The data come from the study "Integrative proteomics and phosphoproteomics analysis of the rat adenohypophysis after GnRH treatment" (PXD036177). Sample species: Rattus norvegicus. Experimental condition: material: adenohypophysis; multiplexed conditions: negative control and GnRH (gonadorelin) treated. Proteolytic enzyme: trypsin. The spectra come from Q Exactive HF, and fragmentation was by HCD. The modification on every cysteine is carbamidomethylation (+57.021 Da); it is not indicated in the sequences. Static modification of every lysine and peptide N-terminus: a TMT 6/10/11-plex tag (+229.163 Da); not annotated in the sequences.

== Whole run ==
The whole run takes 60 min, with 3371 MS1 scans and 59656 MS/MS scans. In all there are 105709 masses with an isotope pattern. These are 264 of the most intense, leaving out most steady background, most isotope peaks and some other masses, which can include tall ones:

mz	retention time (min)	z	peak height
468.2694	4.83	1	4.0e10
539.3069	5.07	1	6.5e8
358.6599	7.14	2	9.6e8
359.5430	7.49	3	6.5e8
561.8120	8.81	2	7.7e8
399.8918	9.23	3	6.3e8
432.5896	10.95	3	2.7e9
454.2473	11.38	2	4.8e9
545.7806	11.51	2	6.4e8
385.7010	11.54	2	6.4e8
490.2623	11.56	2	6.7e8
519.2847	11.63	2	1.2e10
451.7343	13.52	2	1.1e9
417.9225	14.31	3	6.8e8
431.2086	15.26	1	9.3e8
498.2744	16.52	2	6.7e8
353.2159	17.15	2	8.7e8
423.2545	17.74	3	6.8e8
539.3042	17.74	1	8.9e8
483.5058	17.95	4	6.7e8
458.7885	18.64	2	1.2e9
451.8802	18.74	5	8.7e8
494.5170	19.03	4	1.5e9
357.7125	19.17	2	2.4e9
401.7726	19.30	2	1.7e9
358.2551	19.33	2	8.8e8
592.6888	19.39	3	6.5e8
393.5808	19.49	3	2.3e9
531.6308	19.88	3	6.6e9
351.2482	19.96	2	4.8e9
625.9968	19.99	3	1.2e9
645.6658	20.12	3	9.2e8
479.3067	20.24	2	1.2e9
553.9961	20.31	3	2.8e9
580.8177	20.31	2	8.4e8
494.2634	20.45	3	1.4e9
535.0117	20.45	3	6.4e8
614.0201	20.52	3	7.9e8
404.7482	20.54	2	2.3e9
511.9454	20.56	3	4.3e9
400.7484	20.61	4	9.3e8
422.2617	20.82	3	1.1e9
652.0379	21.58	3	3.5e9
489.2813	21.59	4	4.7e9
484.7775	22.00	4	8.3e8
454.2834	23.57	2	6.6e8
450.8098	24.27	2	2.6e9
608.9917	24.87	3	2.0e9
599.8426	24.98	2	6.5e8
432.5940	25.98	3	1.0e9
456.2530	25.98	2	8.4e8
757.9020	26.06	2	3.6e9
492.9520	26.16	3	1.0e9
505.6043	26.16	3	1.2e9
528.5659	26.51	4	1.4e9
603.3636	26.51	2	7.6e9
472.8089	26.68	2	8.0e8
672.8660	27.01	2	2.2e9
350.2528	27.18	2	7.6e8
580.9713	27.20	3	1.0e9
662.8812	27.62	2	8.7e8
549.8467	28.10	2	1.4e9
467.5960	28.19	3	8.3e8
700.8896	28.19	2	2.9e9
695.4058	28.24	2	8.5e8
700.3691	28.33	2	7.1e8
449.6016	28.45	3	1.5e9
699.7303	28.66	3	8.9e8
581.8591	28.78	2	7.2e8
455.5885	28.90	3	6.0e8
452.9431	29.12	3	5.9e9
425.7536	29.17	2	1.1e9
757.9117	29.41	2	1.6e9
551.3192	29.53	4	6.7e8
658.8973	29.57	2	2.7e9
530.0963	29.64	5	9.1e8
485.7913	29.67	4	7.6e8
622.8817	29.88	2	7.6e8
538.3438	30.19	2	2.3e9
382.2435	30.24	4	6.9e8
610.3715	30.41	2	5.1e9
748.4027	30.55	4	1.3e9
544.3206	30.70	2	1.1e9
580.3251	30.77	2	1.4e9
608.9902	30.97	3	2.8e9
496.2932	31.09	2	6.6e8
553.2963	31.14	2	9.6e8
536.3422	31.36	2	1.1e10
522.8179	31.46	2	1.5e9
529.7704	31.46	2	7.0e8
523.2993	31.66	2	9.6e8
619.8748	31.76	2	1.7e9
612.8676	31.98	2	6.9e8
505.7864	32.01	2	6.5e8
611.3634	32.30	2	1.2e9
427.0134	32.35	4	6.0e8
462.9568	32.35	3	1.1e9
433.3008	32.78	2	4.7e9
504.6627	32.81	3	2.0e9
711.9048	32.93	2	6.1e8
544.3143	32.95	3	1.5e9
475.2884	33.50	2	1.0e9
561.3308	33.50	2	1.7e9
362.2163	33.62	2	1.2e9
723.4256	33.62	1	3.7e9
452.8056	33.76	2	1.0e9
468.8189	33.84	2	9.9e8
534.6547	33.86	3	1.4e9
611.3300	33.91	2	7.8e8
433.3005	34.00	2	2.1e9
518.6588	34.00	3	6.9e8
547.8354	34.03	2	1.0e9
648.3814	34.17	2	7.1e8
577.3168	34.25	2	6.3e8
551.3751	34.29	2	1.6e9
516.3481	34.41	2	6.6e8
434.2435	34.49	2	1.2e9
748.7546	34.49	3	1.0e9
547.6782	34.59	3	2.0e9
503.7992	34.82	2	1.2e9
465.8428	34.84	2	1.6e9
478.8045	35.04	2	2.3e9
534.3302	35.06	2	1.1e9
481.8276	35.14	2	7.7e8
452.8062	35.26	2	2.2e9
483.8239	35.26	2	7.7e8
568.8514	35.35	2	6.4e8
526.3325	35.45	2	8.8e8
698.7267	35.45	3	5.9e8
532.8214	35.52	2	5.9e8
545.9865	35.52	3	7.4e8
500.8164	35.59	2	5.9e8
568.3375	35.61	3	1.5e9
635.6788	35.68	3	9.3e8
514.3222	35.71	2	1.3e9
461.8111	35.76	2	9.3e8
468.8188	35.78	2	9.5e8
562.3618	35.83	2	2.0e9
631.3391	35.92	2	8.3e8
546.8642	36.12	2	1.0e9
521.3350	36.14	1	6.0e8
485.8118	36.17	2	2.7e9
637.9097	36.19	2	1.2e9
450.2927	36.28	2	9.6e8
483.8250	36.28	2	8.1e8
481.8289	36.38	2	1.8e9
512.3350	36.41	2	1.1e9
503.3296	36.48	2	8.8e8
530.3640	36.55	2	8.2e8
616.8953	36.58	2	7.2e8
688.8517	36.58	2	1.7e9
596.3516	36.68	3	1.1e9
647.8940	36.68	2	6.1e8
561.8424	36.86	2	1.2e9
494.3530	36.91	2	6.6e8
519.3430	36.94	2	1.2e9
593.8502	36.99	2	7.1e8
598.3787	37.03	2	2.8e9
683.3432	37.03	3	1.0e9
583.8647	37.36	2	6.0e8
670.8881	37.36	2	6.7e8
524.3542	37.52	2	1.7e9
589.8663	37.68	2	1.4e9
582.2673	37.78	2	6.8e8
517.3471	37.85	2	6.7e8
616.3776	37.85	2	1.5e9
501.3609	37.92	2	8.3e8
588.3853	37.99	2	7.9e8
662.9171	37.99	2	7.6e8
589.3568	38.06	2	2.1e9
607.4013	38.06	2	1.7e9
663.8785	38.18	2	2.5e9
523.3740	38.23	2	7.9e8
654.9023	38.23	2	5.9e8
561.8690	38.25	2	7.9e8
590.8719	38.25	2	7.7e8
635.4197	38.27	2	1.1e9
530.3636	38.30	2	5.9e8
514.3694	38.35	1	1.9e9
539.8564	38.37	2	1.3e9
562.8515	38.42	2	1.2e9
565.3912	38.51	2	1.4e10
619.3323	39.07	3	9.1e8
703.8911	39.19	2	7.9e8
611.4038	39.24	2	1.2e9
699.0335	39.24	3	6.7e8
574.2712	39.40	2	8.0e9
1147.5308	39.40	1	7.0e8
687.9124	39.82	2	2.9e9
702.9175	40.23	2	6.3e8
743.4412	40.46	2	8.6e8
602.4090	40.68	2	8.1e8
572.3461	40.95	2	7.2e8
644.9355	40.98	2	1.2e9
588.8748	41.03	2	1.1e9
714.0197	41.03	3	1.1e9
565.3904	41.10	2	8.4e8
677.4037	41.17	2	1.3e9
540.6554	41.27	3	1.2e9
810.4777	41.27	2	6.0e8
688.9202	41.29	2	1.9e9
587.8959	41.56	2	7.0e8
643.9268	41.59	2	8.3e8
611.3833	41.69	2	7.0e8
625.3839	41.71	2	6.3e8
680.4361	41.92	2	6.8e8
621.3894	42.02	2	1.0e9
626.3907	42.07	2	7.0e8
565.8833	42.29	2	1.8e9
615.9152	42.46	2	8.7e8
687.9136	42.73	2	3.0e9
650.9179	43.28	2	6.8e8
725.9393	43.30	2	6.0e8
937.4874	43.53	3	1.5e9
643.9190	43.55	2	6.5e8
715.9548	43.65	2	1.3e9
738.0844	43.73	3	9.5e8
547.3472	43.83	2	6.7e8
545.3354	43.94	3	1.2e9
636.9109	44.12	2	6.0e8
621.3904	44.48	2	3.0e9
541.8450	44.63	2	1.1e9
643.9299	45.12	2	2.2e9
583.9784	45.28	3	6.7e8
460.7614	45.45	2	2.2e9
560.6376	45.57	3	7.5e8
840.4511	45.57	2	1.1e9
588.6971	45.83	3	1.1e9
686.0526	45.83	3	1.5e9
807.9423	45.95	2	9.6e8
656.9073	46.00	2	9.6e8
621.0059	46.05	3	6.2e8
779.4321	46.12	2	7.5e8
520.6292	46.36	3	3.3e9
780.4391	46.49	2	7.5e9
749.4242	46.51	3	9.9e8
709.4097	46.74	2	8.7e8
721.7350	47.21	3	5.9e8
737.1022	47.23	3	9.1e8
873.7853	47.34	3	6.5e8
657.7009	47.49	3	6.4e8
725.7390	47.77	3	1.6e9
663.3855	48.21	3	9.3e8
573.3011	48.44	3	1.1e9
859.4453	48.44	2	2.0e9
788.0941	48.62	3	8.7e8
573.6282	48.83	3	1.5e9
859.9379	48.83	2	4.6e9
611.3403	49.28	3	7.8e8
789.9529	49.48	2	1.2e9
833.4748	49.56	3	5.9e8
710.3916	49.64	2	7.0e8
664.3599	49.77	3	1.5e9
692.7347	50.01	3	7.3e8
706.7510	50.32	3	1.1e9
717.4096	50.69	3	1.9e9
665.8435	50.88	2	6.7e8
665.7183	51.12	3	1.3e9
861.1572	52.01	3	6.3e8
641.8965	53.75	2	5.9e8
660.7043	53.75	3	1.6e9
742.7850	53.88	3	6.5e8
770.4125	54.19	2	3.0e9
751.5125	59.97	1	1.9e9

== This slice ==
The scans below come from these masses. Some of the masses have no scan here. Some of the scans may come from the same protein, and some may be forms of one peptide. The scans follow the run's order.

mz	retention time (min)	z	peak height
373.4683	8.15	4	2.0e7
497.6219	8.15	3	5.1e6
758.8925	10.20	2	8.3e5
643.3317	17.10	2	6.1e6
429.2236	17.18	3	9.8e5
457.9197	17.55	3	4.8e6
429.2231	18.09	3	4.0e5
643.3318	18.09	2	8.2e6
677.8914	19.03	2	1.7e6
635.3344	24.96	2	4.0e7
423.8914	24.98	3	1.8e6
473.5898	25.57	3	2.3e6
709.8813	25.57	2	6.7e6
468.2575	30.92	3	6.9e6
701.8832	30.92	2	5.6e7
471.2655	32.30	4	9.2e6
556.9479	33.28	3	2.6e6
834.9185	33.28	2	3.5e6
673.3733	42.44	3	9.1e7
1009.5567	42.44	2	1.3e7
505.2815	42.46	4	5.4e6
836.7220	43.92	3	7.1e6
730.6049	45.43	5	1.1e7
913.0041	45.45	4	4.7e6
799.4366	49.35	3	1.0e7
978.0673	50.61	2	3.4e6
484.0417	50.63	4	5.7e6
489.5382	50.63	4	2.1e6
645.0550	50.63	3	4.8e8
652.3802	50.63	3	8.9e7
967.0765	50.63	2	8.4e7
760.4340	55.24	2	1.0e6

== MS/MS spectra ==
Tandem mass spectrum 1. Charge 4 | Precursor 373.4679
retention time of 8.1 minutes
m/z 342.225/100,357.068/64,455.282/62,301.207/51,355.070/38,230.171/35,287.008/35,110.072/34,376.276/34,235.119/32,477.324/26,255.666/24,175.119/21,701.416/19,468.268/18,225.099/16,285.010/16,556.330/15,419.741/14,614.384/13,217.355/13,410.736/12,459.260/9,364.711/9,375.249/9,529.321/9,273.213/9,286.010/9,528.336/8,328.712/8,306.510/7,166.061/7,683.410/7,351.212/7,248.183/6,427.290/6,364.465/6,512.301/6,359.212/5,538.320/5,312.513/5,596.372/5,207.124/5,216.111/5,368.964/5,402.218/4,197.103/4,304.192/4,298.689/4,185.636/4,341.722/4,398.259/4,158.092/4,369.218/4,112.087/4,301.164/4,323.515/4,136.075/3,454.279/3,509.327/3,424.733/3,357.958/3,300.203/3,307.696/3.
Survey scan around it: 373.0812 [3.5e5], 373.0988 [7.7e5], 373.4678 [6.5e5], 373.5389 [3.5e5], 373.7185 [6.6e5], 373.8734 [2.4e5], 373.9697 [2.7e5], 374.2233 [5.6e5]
Explained peaks:
* 455.282 = b3
* 301.207 = b1
* 230.171 = cleaved tag
* 110.072 = imm(H)
* 376.276 = y1
* 235.119 = internal PH
* 477.324 = y2
* 701.416 = y4
* 468.268 = y6^2+
* 225.099 = internal HS
* 556.330 = b4
* 419.741 = y5^2+
* 614.384 = y3
* 410.736 = y5-H2O^2+
* 459.260 = y6-H2O^2+
* 273.213 = a1
* 528.336 = a4
* 683.410 = y4-H2O
* 351.212 = y4^2+
* 427.290 = a3
* 538.320 = b4-H2O
* 312.513 = y6^3+
* 596.372 = y3-H2O
* 207.124 = internal PH-CO
* 368.964 = prec-H2O^4+
* 197.103 = internal HS-CO
* 298.689 = y3-H2O^2+
* 398.259 = b2
* 369.218 = prec-H2O^4+ 13C
* 307.696 = y3^2+
Sequences that fit:
1. APGTPHSHTK | almost certain, 99%
Protein: Large ribosomal subunit protein eL18 (Rpl18, P12001)

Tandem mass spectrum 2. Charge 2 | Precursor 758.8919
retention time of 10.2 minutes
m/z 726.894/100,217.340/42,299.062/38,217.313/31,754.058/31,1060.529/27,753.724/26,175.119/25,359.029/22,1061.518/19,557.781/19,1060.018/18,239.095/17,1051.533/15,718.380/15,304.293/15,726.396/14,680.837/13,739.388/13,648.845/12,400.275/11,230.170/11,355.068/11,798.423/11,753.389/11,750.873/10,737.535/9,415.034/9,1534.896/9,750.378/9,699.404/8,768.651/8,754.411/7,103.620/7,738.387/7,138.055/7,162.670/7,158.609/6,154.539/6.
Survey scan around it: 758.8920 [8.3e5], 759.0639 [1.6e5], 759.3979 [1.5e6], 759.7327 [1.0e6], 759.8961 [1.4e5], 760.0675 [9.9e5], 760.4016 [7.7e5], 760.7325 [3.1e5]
Explained peaks: no ion series assigned
Sequences that fit: no peptide assigned

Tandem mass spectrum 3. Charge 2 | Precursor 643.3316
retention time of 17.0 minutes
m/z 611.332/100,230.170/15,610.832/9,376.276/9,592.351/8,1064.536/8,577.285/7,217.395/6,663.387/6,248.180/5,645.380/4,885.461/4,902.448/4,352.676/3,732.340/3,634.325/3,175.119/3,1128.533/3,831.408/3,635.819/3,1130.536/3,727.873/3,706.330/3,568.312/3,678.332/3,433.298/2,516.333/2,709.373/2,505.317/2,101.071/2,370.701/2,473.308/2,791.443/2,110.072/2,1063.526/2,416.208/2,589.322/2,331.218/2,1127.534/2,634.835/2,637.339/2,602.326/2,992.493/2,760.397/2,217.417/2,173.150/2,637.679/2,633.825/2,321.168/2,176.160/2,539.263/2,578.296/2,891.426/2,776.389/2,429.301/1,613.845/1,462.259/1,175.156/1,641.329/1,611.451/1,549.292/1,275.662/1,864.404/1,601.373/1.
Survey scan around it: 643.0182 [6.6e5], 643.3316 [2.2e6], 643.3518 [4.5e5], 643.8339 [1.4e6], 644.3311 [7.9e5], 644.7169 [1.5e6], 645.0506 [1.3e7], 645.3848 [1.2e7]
Explained peaks:
* 611.332 = prec-CH4SO^2+
* 230.170 = cleaved tag
* 376.276 = y1
* 577.285 = b3
* 645.380 = y4-CH4SO
* 634.325 = prec-H2O^2+
* 706.330 = b4
* 678.332 = a4
* 433.298 = y2
* 516.333 = y3-CH4SO
* 709.373 = y4
* 331.218 = b1
* 462.259 = b2
* 549.292 = a3
Sequences that fit:
1. TMDEM(+15.99)GK | highly likely, 90%
Protein: Amine oxidase [flavin-containing] A (Maoa, P21396)

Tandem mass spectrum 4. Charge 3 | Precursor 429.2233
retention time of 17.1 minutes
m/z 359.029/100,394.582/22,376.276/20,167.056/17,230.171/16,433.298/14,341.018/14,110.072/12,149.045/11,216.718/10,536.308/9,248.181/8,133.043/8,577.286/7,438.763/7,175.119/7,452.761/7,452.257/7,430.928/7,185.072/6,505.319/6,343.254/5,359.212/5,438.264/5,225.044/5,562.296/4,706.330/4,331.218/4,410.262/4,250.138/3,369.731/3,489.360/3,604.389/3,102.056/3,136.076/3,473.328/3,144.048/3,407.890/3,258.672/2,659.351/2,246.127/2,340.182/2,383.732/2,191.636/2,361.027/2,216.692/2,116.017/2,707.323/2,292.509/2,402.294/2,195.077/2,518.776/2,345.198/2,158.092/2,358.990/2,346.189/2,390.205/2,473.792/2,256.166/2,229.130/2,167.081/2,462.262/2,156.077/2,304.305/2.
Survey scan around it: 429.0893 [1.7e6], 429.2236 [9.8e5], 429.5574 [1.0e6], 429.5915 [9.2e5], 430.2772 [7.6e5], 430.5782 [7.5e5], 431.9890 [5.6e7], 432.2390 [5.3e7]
The same neutral mass as scan 3, in a different charge state and at about the same time. Shared peaks include scan 3's b1, b2, b3, b4, y1 and y2.
Explained peaks:
* 376.276 = y1
* 230.171 = cleaved tag
* 433.298 = y2
* 577.286 = b3
* 706.330 = b4
* 331.218 = b1
* 102.056 = imm(E)
* 407.890 = prec-CH4SO^3+
* 346.189 = y4-H2O^2+
* 462.262 = b2
Sequences that fit:
1. TMDEM(+15.99)GK | highly likely, 90%
Protein: Amine oxidase [flavin-containing] A (Maoa, P21396)

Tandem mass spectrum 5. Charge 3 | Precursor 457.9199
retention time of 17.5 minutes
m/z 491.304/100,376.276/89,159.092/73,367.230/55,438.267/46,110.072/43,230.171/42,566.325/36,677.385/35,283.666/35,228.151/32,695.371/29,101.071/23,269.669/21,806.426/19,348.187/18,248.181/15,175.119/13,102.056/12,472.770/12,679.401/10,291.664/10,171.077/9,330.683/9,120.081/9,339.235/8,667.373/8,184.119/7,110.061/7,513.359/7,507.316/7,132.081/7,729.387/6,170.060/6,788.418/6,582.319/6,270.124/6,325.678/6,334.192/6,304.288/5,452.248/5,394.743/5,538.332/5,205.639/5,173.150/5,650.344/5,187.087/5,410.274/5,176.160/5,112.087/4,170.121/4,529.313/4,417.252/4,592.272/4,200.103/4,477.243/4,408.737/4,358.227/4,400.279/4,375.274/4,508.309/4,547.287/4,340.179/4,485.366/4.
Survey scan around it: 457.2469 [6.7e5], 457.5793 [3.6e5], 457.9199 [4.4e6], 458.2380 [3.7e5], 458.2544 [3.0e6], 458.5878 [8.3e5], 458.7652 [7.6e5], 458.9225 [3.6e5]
Explained peaks:
* 491.304 = y2
* 376.276 = y1
* 159.092 = imm(W)
* 367.230 = b1
* 438.267 = b2
* 110.072 = imm(H)
* 230.171 = cleaved tag
* 566.325 = b3
* 677.385 = y3
* 283.666 = b3^2+
* 695.371 = b4
* 101.071 = imm(Q)
* 806.426 = y4
* 348.187 = b4^2+
* 102.056 = imm(E)
* 330.683 = y3-NH3^2+
* 339.235 = a1
* 667.373 = a4
* 184.119 = b1^2+
* 788.418 = y4-H2O
* 452.248 = prec-NH3^3+
* 538.332 = a3
* 410.274 = a2
* 200.103 = internal AQ
Sequences that fit:
1. HAQEWDK | almost certain, 99%
Protein: Amine oxidase [flavin-containing] A (Maoa, P21396)

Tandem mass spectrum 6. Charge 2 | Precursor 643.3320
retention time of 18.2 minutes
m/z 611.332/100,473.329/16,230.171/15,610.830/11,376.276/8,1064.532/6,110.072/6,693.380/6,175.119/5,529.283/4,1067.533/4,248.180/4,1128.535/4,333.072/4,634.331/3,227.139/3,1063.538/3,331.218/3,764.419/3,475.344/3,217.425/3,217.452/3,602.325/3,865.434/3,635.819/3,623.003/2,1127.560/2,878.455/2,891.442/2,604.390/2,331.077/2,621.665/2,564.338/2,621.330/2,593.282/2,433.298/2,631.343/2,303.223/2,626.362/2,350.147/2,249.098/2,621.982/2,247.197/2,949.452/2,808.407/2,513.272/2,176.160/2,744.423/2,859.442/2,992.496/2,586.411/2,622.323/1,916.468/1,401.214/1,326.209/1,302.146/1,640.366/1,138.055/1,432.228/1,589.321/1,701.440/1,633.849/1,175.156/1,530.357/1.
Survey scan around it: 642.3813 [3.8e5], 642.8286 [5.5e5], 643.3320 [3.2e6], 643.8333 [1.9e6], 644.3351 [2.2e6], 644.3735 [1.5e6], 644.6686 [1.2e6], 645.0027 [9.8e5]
The same precursor as scan 3. A modification may sit on another residue here, which would move the fragments between the two sites. Shared peaks include scan 3's b1, y1 and y2.
Explained peaks:
* 611.332 = prec-CH4SO^2+
* 230.171 = cleaved tag
* 376.276 = y1
* 693.380 = y4
* 529.283 = b3-CH4SO
* 634.331 = prec-H2O^2+
* 331.218 = b1
* 891.442 = y6-CH4SO
* 564.338 = y3
* 593.282 = b3
* 433.298 = y2
* 303.223 = a1
* 808.407 = y5
Sequences that fit:
1. TM(+15.99)DEMGK | highly likely, 90%
Protein: Amine oxidase [flavin-containing] A (Maoa, P21396)

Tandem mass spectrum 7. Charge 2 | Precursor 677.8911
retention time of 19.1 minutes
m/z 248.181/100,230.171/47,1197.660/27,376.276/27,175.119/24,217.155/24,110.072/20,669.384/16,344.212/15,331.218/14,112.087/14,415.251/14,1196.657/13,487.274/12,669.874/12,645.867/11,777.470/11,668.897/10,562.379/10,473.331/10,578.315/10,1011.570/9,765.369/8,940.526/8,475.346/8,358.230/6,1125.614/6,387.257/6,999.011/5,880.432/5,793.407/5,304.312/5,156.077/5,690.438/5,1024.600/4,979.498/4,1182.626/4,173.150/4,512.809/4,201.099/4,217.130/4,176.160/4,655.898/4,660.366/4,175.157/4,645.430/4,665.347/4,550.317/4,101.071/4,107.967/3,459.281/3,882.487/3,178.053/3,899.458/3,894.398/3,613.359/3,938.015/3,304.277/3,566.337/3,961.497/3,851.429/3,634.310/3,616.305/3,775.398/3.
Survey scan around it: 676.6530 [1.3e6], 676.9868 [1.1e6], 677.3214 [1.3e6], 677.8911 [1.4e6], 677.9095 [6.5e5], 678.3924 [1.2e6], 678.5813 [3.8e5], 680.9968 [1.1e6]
Explained peaks:
* 230.171 = cleaved tag
* 376.276 = y1
* 669.384 = prec-NH3^2+
* 344.212 = b1
* 415.251 = b2
* 777.470 = y5
* 668.897 = prec-H2O^2+
* 562.379 = y3
* 578.315 = b3
* 1011.570 = y7
* 940.526 = y6
* 475.346 = y2
* 387.257 = a2
* 880.432 = b6
* 793.407 = b5
* 690.438 = y4
* 979.498 = b7
* 665.347 = b4
* 550.317 = a3
* 101.071 = imm(Q)
* 961.497 = b7-H2O
* 775.398 = b5-H2O
Sequences that fit:
1. NAYSQSVK | almost certain, 99%
Protein: Meckelin (Tmem67, P0C152)

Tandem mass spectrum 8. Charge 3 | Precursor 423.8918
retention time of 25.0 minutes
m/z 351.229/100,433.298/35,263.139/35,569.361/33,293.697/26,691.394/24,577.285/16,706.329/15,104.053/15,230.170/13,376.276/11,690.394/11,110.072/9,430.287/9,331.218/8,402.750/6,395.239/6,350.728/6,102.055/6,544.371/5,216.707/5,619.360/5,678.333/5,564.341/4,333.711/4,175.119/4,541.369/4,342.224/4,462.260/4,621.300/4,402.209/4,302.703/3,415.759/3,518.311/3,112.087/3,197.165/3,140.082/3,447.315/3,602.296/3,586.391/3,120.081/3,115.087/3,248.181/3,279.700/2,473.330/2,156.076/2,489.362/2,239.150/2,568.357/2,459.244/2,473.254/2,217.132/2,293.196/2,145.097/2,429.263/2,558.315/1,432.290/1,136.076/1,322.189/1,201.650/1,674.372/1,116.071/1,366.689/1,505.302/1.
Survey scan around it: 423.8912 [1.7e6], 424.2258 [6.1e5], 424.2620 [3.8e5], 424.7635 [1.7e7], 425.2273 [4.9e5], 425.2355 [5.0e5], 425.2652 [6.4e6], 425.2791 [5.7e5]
Compared with scan 4, this peptide measures about 15.99 Da lighter. The peaks in common include scan 4's b1, b2, b3, b4, y1 and y2.
Explained peaks:
* 433.298 = y2
* 577.285 = b3
* 706.329 = b4
* 104.053 = imm(M)
* 230.170 = cleaved tag
* 376.276 = y1
* 331.218 = b1
* 102.055 = imm(E)
* 678.333 = a4
* 564.341 = y3
* 462.260 = b2
Sequences that fit:
1. TMDEMGK | almost certain, 99%
Protein: Amine oxidase [flavin-containing] A (Maoa, P21396)

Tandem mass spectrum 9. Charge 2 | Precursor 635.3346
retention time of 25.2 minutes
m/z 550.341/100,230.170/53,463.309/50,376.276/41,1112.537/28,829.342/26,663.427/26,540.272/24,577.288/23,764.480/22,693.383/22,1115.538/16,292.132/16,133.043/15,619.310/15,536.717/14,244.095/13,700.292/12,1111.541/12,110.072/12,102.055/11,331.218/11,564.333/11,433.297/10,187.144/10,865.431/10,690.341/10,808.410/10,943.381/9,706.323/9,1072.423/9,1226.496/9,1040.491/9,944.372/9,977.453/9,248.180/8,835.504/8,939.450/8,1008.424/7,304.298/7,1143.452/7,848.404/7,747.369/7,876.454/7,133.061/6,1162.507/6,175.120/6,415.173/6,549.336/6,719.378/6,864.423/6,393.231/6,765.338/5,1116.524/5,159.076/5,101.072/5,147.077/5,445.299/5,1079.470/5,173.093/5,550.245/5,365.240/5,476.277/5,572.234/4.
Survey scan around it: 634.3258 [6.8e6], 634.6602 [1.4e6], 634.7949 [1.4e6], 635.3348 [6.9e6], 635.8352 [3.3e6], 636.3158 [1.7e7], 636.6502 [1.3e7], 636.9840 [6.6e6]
The same neutral mass as scan 8, in a different charge state and at about the same time. The peaks in common include scan 8's b1, b3, b4, y1, y2 and y3.
Explained peaks:
* 230.170 = cleaved tag
* 376.276 = y1
* 577.288 = b3
* 693.383 = y4
* 102.055 = imm(E)
* 331.218 = b1
* 564.333 = y3
* 433.297 = y2
* 808.410 = y5
* 706.323 = b4
* 939.450 = y6
Sequences that fit:
1. TMDEMGK | almost certain, 99%
Protein: Amine oxidase [flavin-containing] A (Maoa, P21396)

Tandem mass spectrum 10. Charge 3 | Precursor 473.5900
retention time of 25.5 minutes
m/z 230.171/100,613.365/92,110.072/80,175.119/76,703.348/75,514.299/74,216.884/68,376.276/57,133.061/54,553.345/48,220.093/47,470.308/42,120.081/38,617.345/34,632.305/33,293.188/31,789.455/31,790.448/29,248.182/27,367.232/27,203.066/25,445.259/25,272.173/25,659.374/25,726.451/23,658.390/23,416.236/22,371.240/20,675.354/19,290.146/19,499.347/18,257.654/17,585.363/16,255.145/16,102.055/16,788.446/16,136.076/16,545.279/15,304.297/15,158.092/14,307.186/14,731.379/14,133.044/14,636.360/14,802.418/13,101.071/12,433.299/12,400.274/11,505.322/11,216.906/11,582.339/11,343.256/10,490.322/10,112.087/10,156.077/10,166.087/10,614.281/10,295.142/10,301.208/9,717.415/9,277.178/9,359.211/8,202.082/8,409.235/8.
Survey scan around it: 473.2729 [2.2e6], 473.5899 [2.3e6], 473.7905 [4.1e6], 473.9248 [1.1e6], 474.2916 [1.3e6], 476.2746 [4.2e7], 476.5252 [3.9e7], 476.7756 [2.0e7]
Explained peaks:
* 230.171 = cleaved tag
* 175.119 = y1
* 703.348 = b5
* 553.345 = y5-CH4SO
* 470.308 = y4
* 617.345 = y5
* 632.305 = b4
* 272.173 = y2
* 416.236 = b2
* 371.240 = y3
* 675.354 = a5
* 255.145 = y2-NH3
* 102.055 = imm(E)
* 545.279 = b3
* 158.092 = y1-NH3
* 802.418 = b6
* 112.087 = imm(R-NH3)
Sequences that fit:
1. GEESAVM(+15.99)VVPR | almost certain, 99%
Protein: Carboxypeptidase Q (Cpq, Q6IRK9)

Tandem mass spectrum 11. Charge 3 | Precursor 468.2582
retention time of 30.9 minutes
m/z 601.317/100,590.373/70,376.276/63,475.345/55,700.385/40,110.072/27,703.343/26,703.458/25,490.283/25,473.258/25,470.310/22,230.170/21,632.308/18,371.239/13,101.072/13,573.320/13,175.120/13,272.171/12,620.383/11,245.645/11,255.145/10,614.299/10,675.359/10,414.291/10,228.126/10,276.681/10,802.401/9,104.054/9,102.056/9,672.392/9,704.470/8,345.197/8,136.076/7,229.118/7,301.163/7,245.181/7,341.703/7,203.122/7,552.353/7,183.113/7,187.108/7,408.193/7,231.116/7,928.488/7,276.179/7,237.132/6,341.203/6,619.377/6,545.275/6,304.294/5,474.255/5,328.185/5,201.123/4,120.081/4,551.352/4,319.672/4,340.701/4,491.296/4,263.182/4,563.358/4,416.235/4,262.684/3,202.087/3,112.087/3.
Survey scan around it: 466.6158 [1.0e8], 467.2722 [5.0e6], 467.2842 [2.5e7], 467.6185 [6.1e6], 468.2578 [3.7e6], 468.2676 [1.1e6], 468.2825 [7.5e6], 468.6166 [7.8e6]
Compared with scan 10, the neutral mass is about 16.00 Da lighter. Shared peaks include that scan's b3, b4, b5, b6, y1, y2, y3 and y4.
Explained peaks:
* 703.343 = b5
* 470.310 = y4
* 230.170 = cleaved tag
* 632.308 = b4
* 371.239 = y3
* 175.120 = y1
* 272.171 = y2
* 255.145 = y2-NH3
* 614.299 = b4-H2O
* 802.401 = b6
* 104.054 = imm(M)
* 102.056 = imm(E)
* 545.275 = b3
* 416.235 = b2
* 112.087 = imm(R-NH3)
Sequences that fit:
1. GEESAVMVVPR | almost certain, 99%
Protein: Carboxypeptidase Q (Cpq, Q6IRK9)
Another precursor seems to contribute: DQQVLDVK (3+), giving y1 376.276, b2 473.258, y2 475.345, y3 590.373, b3 601.317, b4 700.385, y4 703.458, b6 928.488

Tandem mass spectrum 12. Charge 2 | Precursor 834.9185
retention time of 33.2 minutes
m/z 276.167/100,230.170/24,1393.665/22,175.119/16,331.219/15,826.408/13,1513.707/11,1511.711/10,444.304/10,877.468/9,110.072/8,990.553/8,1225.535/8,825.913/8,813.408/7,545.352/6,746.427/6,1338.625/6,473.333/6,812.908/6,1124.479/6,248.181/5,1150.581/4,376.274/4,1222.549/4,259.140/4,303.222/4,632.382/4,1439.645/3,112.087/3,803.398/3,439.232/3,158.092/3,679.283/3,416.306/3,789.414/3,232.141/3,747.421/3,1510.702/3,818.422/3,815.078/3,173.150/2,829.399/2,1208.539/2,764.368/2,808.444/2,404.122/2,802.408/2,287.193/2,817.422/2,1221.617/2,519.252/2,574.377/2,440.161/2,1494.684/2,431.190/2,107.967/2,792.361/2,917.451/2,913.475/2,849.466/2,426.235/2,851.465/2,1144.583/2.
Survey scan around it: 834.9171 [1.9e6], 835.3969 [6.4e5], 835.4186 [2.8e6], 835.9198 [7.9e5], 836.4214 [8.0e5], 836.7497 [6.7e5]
Explained peaks:
* 276.167 = y2
* 230.170 = cleaved tag
* 1393.665 = b11
* 175.119 = y1
* 331.219 = b1
* 826.408 = prec-NH3^2+
* 444.304 = b2
* 877.468 = b6
* 990.553 = b7
* 1225.535 = y11
* 825.913 = prec-H2O^2+
* 545.352 = b3
* 746.427 = b5
* 1338.625 = y12
* 1124.479 = y10
* 1150.581 = b8
* 259.140 = y2-NH3
* 303.222 = a1
* 632.382 = b4
* 112.087 = imm(R-NH3)
* 158.092 = y1-NH3
* 679.283 = y6
* 416.306 = a2
* 404.122 = internal CAGD
* 1221.617 = b9
* 519.252 = y5
* 431.190 = y4-NH3
* 792.361 = y7
* 849.466 = a6
Sequences that fit:
1. TITSNMLCAGDTR | almost certain, 99%
Protein: Tissue-type plasminogen activator (Plat, P19637)

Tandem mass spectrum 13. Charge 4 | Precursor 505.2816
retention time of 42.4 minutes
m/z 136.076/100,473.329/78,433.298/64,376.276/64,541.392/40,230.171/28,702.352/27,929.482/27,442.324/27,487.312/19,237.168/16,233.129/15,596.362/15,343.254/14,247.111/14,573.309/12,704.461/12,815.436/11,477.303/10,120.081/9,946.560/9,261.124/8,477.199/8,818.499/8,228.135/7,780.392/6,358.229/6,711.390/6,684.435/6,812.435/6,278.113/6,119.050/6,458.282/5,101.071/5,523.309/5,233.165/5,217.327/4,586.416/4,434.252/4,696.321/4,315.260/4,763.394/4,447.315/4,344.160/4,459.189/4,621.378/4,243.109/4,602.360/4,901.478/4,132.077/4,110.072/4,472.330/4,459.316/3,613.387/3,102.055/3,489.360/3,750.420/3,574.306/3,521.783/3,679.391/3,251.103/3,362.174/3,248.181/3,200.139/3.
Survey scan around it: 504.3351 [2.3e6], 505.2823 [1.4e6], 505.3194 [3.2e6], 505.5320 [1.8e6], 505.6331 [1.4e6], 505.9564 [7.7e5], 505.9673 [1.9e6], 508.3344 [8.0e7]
Explained peaks:
* 136.076 = imm(Y)
* 433.298 = y2
* 376.276 = y1
* 541.392 = b3
* 230.171 = cleaved tag
* 442.324 = b2
* 233.129 = internal PY-CO
* 596.362 = y3
* 343.254 = b1
* 704.461 = b4
* 946.560 = b6
* 261.124 = internal PY
* 477.199 = internal PYTD
* 818.499 = b5
* 780.392 = y11-NH3^2+
* 711.390 = y4
* 812.435 = y5
* 278.113 = internal YN
* 101.071 = imm(Q)
* 315.260 = a1
* 344.160 = internal PYT-H2O
* 243.109 = internal NQ
* 362.174 = internal PYT
Sequences that fit:
1. IVVYNQPYTDYGK | almost certain, 99%
Protein: Carboxypeptidase Q (Cpq, Q6IRK9)

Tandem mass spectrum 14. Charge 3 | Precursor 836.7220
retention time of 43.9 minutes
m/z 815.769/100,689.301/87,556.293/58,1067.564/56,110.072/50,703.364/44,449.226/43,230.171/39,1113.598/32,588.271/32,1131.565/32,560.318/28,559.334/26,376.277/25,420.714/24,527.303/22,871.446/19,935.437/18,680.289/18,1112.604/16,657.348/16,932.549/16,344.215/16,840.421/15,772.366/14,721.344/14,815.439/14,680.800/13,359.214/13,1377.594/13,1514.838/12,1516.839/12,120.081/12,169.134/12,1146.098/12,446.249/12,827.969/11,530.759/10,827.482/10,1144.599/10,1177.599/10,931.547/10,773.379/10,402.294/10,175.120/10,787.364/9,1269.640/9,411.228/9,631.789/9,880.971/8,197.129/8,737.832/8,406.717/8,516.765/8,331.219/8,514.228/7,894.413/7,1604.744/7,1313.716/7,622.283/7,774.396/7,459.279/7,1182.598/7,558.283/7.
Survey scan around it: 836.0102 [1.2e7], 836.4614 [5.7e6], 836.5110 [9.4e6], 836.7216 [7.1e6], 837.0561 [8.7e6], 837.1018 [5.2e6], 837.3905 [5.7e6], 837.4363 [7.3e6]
Explained peaks:
* 689.301 = b10^2+
* 556.293 = b3
* 1067.564 = y9-CH4SO
* 110.072 = imm(H)
* 703.364 = b4
* 449.226 = b6^2+
* 230.171 = cleaved tag
* 588.271 = b8^2+
* 1131.565 = y9
* 420.714 = b5^2+
* 871.446 = y7-CH4SO
* 935.437 = y7
* 680.289 = b10-H2O^2+
* 657.348 = y5-CH4SO
* 344.215 = b1
* 840.421 = b5
* 721.344 = y5
* 1377.594 = b10
* 120.081 = imm(F)
* 169.134 = internal PV-CO
* 530.759 = b7^2+
* 175.120 = y1
* 787.364 = b12^2+
* 411.228 = internal DPVV
* 631.789 = b9^2+
* 197.129 = internal PV
* 737.832 = b11^2+
* 894.413 = b14^2+
* 1604.744 = y14-CH4SO
* 622.283 = y4
* 1182.598 = y10-CH4SO
* 558.283 = y4-CH4SO
Sequences that fit:
1. NPDFHGYDSDPVVDVWNM(+15.99)R | almost certain, 99%
Protein: NADH dehydrogenase [ubiquinone] 1 beta subcomplex subunit 11, mitochondrial (Ndufb11, A6JZT7)

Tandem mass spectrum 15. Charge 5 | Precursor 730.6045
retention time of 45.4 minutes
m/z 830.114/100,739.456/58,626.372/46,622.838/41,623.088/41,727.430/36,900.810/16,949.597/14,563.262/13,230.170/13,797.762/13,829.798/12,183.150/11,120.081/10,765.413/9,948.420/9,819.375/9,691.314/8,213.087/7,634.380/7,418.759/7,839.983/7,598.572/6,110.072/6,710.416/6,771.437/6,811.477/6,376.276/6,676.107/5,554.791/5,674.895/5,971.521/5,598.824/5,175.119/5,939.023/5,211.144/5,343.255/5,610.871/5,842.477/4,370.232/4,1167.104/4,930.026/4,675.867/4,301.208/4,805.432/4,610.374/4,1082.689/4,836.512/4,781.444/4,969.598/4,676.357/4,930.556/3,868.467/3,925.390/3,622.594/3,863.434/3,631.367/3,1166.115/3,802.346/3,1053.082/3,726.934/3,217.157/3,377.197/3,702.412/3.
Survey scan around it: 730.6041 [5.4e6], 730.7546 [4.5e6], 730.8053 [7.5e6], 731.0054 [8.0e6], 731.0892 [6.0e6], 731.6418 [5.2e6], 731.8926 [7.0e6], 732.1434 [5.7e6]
Explained peaks:
* 830.114 = y15^3+
* 739.456 = b5
* 626.372 = b4
* 900.810 = y17^3+
* 949.597 = b7
* 230.170 = cleaved tag
* 797.762 = y14^3+
* 183.150 = internal PL-CO
* 765.413 = y13^3+
* 213.087 = internal PD
* 376.276 = y1
* 211.144 = internal PL
* 610.871 = y6^2+
* 301.208 = b1
* 805.432 = y9^2+
* 836.512 = b6
* 868.467 = y16^3+
Sequences that fit:
1. APLDIPIPDPPPKDDEMETEQEKK | almost certain, 99%
Protein: Proteasome activator complex subunit 2 (Psme2, Q63798)

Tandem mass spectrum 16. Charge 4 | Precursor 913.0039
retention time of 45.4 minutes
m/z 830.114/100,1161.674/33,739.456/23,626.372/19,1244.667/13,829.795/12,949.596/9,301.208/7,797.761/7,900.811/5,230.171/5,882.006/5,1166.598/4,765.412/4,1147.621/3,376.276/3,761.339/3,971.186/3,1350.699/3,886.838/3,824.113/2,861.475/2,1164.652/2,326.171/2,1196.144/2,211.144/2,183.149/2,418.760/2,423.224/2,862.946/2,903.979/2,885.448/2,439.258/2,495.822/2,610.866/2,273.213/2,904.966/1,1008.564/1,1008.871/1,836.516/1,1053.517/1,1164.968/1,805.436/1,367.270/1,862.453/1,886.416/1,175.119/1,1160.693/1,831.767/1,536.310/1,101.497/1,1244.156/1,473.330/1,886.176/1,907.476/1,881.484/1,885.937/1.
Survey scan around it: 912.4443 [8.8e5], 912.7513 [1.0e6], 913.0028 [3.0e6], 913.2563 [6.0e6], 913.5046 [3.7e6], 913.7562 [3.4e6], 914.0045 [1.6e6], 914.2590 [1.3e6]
Same neutral mass as scan 15, at another charge and at about the same time. Recurring here: that scan's b7, y1, y6^2+, y9^2+, y13^3+, y14^3+, y15^3+ and y17^3+.
Explained peaks:
* 830.114 = y15^3+
* 1161.674 = b9
* 739.456 = b5
* 626.372 = b4
* 1244.667 = y15^2+
* 949.596 = b7
* 301.208 = b1
* 797.761 = y14^3+
* 900.811 = y17^3+
* 230.171 = cleaved tag
* 765.412 = y13^3+
* 1147.621 = y13^2+
* 376.276 = y1
* 1350.699 = y17^2+
* 326.171 = internal PLD
* 1196.144 = y14^2+
* 211.144 = internal PL
* 183.149 = internal PL-CO
* 423.224 = internal PIPD
* 862.946 = y10^2+
* 439.258 = internal PLDI
* 495.822 = y4^2+
* 610.866 = y6^2+
* 273.213 = a1
* 836.516 = b6
* 805.436 = y9^2+
* 367.270 = y2^2+
* 536.310 = internal PLDIP
Sequences that fit:
1. APLDIPIPDPPPKDDEMETEQEKK | almost certain, 99%
Protein: Proteasome activator complex subunit 2 (Psme2, Q63798)

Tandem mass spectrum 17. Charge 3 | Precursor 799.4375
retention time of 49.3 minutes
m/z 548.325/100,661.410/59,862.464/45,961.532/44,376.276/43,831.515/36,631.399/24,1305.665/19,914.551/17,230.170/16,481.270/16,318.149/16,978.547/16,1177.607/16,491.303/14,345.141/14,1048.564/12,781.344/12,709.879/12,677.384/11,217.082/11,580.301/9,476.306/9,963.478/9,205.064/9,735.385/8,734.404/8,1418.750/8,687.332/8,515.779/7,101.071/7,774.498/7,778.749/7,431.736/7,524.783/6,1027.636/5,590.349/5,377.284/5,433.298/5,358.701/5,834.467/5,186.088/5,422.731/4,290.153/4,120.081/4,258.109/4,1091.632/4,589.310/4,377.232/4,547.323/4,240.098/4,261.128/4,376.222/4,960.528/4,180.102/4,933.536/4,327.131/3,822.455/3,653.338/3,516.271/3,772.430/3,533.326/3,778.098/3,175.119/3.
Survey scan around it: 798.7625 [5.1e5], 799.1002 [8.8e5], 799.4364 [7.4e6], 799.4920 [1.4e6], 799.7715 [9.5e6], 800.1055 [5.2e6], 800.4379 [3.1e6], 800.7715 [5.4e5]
Explained peaks:
* 548.325 = y3
* 661.410 = y4
* 862.464 = b7
* 961.532 = b8
* 376.276 = y1
* 831.515 = y6
* 1305.665 = b11
* 914.551 = y7-CH4SO
* 230.170 = cleaved tag
* 481.270 = y7-NH3^2+
* 318.149 = internal IM(+15.99)G
* 978.547 = y7
* 1177.607 = b10
* 491.303 = y2
* 345.141 = internal SEQ
* 1048.564 = b9
* 709.879 = y11-NH3^2+
* 677.384 = b5
* 217.082 = internal SE
* 476.306 = b2
* 205.064 = internal M(+15.99)G
* 734.404 = b6
* 1418.750 = b12
* 101.071 = imm(Q)
* 774.498 = y5
* 1027.636 = y8-CH4SO
* 590.349 = b4
* 834.467 = a7
* 186.088 = internal GQ
* 120.081 = imm(F)
* 258.109 = internal EQ
* 1091.632 = y8
* 240.098 = internal EQ-H2O
* 261.128 = internal IM(+15.99)
* 933.536 = a8
* 327.131 = internal SEQ-H2O
* 533.326 = b3
* 778.098 = prec-CH4SO^3+
Sequences that fit:
1. FVGGSGQVSEQIM(+15.99)GLLGDK | almost certain, 99%
Protein: Amine oxidase [flavin-containing] A (Maoa, P21396)

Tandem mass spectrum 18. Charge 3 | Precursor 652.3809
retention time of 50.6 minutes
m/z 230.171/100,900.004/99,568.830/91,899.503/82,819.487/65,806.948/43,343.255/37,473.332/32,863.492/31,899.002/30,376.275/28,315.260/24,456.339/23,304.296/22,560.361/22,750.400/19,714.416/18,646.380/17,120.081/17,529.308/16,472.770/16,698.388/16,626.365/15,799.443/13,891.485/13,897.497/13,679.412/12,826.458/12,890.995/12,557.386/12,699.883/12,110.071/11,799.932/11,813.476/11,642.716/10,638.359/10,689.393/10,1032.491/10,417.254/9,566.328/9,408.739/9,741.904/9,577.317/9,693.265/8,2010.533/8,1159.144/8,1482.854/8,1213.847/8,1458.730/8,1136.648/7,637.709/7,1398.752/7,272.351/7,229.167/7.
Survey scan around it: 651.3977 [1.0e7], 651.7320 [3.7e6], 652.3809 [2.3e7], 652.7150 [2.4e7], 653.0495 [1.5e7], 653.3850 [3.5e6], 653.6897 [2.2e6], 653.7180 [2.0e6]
Explained peaks:
* 230.171 = cleaved tag
* 568.830 = y8^2+
* 819.487 = b5
* 806.948 = y12^2+
* 343.255 = b1
* 473.332 = y2
* 376.275 = y1
* 315.260 = a1
* 456.339 = b2
* 560.361 = y3
* 750.400 = y11^2+
* 646.380 = prec-H2O^3+
* 120.081 = imm(F)
* 557.386 = b3
* 699.883 = y10^2+
* 1136.648 = y8
* 1398.752 = y10
Sequences that fit:
1. ILTFDQLALESPK with a sodium ion in place of a proton (+21.982 Da); the site is not settled | highly likely, 90%
Protein: Large ribosomal subunit protein eL18 (Rpl18, P12001)

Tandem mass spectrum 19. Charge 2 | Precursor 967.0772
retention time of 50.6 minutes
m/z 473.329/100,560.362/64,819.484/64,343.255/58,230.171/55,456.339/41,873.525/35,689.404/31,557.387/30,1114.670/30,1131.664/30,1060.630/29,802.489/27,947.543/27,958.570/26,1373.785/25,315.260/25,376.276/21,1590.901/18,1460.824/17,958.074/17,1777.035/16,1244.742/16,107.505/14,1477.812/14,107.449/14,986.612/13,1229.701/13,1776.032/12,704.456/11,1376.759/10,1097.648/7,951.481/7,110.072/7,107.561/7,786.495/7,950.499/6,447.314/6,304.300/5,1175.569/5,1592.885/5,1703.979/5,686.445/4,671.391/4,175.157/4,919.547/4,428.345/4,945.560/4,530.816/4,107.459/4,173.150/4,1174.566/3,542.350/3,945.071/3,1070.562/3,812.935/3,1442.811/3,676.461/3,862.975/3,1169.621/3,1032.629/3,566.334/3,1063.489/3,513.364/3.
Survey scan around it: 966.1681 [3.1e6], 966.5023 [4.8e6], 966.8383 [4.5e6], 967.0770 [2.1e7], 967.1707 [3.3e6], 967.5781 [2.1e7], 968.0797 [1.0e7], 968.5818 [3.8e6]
Against scan 18, this peptide measures about 21.98 Da lighter. Shared peaks include that scan's b1, b2, b3, b5, y1, y2 and y3. Moved by the same mass: scan 18's y8 to 1114.670, y10 to 1376.759.
Explained peaks:
* 473.329 = y2
* 560.362 = y3
* 819.484 = b5
* 343.255 = b1
* 230.171 = cleaved tag
* 456.339 = b2
* 873.525 = y6
* 689.404 = y4
* 557.387 = b3
* 1114.670 = y8
* 1131.664 = b8
* 1060.630 = b7
* 802.489 = y5
* 947.543 = b6
* 958.570 = prec-NH3^2+
* 1373.785 = b10
* 315.260 = a1
* 376.276 = y1
* 1590.901 = y12
* 1460.824 = b11
* 958.074 = prec-H2O^2+
* 1244.742 = b9
* 1477.812 = y11
* 986.612 = y7
* 1229.701 = y9
* 704.456 = b4
* 1376.759 = y10
* 1097.648 = y8-NH3
* 686.445 = b4-H2O
* 671.391 = y4-H2O
* 919.547 = a6
* 428.345 = a2
* 542.350 = y3-H2O
* 1442.811 = b11-H2O
* 676.461 = a4
* 1032.629 = a7
Sequences that fit:
1. ILTFDQLALESPK | almost certain, 99%
Protein: Large ribosomal subunit protein eL18 (Rpl18, P12001)

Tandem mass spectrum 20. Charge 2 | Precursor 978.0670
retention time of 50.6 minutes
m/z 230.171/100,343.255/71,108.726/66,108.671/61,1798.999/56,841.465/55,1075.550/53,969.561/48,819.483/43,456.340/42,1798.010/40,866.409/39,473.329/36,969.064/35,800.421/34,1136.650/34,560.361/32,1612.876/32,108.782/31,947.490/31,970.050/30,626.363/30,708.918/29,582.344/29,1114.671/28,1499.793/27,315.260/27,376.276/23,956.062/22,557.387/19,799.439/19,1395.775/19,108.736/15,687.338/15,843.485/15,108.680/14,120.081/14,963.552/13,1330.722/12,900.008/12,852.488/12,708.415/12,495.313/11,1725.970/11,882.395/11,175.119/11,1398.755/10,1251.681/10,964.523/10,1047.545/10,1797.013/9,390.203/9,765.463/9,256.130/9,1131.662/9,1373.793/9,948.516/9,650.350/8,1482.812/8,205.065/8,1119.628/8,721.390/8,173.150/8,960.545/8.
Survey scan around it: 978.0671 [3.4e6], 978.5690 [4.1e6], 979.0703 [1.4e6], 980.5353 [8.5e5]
The same neutral mass as scan 18, in a different charge state and at about the same time. Recurring here: scan 18's b2, b3, b5, y1, y2, y3, y8 and y10.
Explained peaks:
* 230.171 = cleaved tag
* 343.255 = b1
* 969.561 = prec-NH3^2+
* 819.483 = b5
* 456.340 = b2
* 473.329 = y2
* 969.064 = prec-H2O^2+
* 1136.650 = y8
* 560.361 = y3
* 1612.876 = y12
* 1499.793 = y11
* 315.260 = a1
* 376.276 = y1
* 557.387 = b3
* 1395.775 = b10
* 120.081 = imm(F)
* 1398.755 = y10
* 1251.681 = y9
* 1131.662 = b8
* 1482.812 = b11
* 1119.628 = y8-NH3
Sequences that fit:
1. ILTFDQLALESPK + a sodium ion in place of a proton (+21.982 Da) (site open) | highly likely, 90%
Protein: Large ribosomal subunit protein eL18 (Rpl18, P12001)

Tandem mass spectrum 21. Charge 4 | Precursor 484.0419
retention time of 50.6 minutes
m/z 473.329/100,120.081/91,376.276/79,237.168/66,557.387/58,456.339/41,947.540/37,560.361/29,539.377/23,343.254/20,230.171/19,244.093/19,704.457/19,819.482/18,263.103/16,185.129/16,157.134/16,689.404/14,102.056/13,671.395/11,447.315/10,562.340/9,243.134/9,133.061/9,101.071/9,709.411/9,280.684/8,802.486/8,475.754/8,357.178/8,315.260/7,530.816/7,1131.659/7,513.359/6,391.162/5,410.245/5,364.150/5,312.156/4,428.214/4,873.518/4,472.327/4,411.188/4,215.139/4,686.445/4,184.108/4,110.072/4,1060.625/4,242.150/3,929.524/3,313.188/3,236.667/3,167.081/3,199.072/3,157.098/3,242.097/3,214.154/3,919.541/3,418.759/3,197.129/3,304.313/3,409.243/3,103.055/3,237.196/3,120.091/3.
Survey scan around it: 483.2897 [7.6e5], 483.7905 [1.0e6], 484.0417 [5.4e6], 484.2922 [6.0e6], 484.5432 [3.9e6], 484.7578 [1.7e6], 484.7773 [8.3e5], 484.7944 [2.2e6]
Same neutral mass as scan 19, at another charge and at about the same time. Shared peaks include scan 19's b7, b8, y1, y2, y3, y4, y5 and y6.
Explained peaks:
* 473.329 = y2
* 120.081 = imm(F)
* 376.276 = y1
* 237.168 = y2^2+
* 557.387 = b3
* 456.339 = b2
* 947.540 = b6
* 560.361 = y3
* 539.377 = b3-H2O
* 343.254 = b1
* 230.171 = cleaved tag
* 244.093 = internal DQ
* 704.457 = b4
* 819.482 = b5
* 263.103 = internal FD
* 185.129 = internal LA
* 157.134 = internal LA-CO
* 689.404 = y4
* 102.056 = imm(E)
* 671.395 = y4-H2O
* 243.134 = internal LE
* 101.071 = imm(Q)
* 280.684 = y3^2+
* 802.486 = y5
* 357.178 = internal DQL
* 315.260 = a1
* 1131.659 = b8
* 391.162 = internal FDQ
* 364.150 = internal TFD
* 428.214 = internal DQLA
* 873.518 = y6
* 215.139 = internal LT
* 686.445 = b4-H2O
* 1060.625 = b7
* 242.150 = internal QL
* 929.524 = b6-H2O
* 313.188 = internal QLA
* 214.154 = internal QL-CO
* 919.541 = a6
* 197.129 = internal LT-H2O
Sequences that fit:
1. ILTFDQLALESPK | almost certain, 99%
Protein: Large ribosomal subunit protein eL18 (Rpl18, P12001)

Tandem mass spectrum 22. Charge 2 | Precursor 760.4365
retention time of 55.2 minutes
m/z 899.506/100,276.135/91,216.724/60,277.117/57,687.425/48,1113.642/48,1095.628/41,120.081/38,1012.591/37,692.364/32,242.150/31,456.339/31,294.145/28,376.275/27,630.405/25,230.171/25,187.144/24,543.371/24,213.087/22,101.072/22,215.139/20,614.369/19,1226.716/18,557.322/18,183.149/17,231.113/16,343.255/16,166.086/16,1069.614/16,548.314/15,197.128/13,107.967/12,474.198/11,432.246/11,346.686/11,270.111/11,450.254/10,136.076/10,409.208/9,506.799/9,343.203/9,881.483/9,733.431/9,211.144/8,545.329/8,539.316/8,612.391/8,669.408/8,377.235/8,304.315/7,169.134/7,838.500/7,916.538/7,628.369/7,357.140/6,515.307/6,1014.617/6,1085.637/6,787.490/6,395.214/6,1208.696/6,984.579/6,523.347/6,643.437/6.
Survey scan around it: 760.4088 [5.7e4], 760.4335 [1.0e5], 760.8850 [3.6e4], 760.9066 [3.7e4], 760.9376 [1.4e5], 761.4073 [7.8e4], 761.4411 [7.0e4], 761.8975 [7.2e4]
Explained peaks:
* 899.506 = b7
* 276.135 = y2-H2O
* 277.117 = y2-NH3
* 687.425 = b5
* 1113.642 = b9
* 1095.628 = b9-H2O
* 120.081 = imm(F)
* 1012.591 = b8
* 242.150 = internal LQ
* 456.339 = b2
* 294.145 = y2
* 630.405 = b4
* 230.171 = cleaved tag
* 187.144 = internal LT-CO
* 543.371 = b3
* 213.087 = internal PD
* 101.072 = imm(Q)
* 215.139 = internal LT
* 1226.716 = b10
* 343.255 = b1
* 166.086 = y1
* 197.128 = internal LT-H2O
* 270.111 = internal GPD
* 612.391 = b4-H2O
* 669.408 = b5-H2O
* 357.140 = internal SGPD
* 1085.637 = a9
Sequences that fit:
1. LLSSGPDLTLQF | almost certain, 99%
Protein: Seizure 6-like protein 2 (Sez6l2, A6I9J3)

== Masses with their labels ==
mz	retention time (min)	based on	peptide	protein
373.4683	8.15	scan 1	APGTPHSHTK	Rpl18
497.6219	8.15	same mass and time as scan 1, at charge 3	APGTPHSHTK	Rpl18
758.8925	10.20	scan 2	not assigned	-
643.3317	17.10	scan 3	TMDEM(+15.99)GK	Maoa
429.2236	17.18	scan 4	TMDEM(+15.99)GK	Maoa
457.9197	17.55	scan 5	HAQEWDK	Maoa
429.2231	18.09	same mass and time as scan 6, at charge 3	TM(+15.99)DEMGK	Maoa
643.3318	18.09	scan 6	TM(+15.99)DEMGK	Maoa
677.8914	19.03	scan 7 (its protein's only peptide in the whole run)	NAYSQSVK	Tmem67 (rests on one peptide)
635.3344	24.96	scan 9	TMDEMGK	Maoa
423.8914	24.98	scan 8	TMDEMGK	Maoa
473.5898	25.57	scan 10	GEESAVM(+15.99)VVPR	Cpq
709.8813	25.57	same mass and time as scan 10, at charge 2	GEESAVM(+15.99)VVPR	Cpq
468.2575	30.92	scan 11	GEESAVMVVPR	Cpq
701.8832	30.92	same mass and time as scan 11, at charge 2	GEESAVMVVPR	Cpq
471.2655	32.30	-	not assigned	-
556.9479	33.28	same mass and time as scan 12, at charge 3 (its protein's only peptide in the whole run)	TITSNMLCAGDTR	Plat (rests on one peptide)
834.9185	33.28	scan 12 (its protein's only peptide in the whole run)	TITSNMLCAGDTR	Plat (rests on one peptide)
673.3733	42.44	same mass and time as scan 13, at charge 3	IVVYNQPYTDYGK	Cpq
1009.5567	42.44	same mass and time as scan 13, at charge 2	IVVYNQPYTDYGK	Cpq
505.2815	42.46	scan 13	IVVYNQPYTDYGK	Cpq
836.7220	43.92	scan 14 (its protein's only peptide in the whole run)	NPDFHGYDSDPVVDVWNM(+15.99)R	Ndufb11 (rests on one peptide)
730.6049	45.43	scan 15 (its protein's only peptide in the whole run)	APLDIPIPDPPPKDDEMETEQEKK	Psme2 (rests on one peptide)
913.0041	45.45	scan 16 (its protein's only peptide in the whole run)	APLDIPIPDPPPKDDEMETEQEKK	Psme2 (rests on one peptide)
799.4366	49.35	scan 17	FVGGSGQVSEQIM(+15.99)GLLGDK	Maoa
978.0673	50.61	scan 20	ILTFDQLALESPK with a sodium ion in place of a proton (+21.982 Da) (unlocalised)	Rpl18
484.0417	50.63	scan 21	ILTFDQLALESPK	Rpl18
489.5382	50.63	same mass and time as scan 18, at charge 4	ILTFDQLALESPK with a sodium ion in place of a proton (+21.982 Da) (unlocalised)	Rpl18
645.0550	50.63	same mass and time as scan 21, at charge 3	ILTFDQLALESPK	Rpl18
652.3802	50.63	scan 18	ILTFDQLALESPK with a sodium ion in place of a proton (+21.982 Da) (unlocalised)	Rpl18
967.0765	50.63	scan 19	ILTFDQLALESPK	Rpl18
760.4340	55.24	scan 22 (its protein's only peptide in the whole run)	LLSSGPDLTLQF	Sez6l2 (rests on one peptide)

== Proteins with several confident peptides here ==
- Scans 1, 18, 19, 20 and 21: 2 peptides of Large ribosomal subunit protein eL18 (Rpl18, P12001). These scans cover residues 120-132 and 155-164 of its 188 residues.
- Scans 3, 4, 5, 6, 8, 9 and 17: 3 peptides of Amine oxidase [flavin-containing] A (Maoa, P21396). These scans cover residues 130-136, 148-154 and 219-237 of its 526 residues.
- Scans 10, 11 and 13: 2 peptides of Carboxypeptidase Q (Cpq, Q6IRK9). These scans cover residues 116-126 and 170-182 of its 472 residues.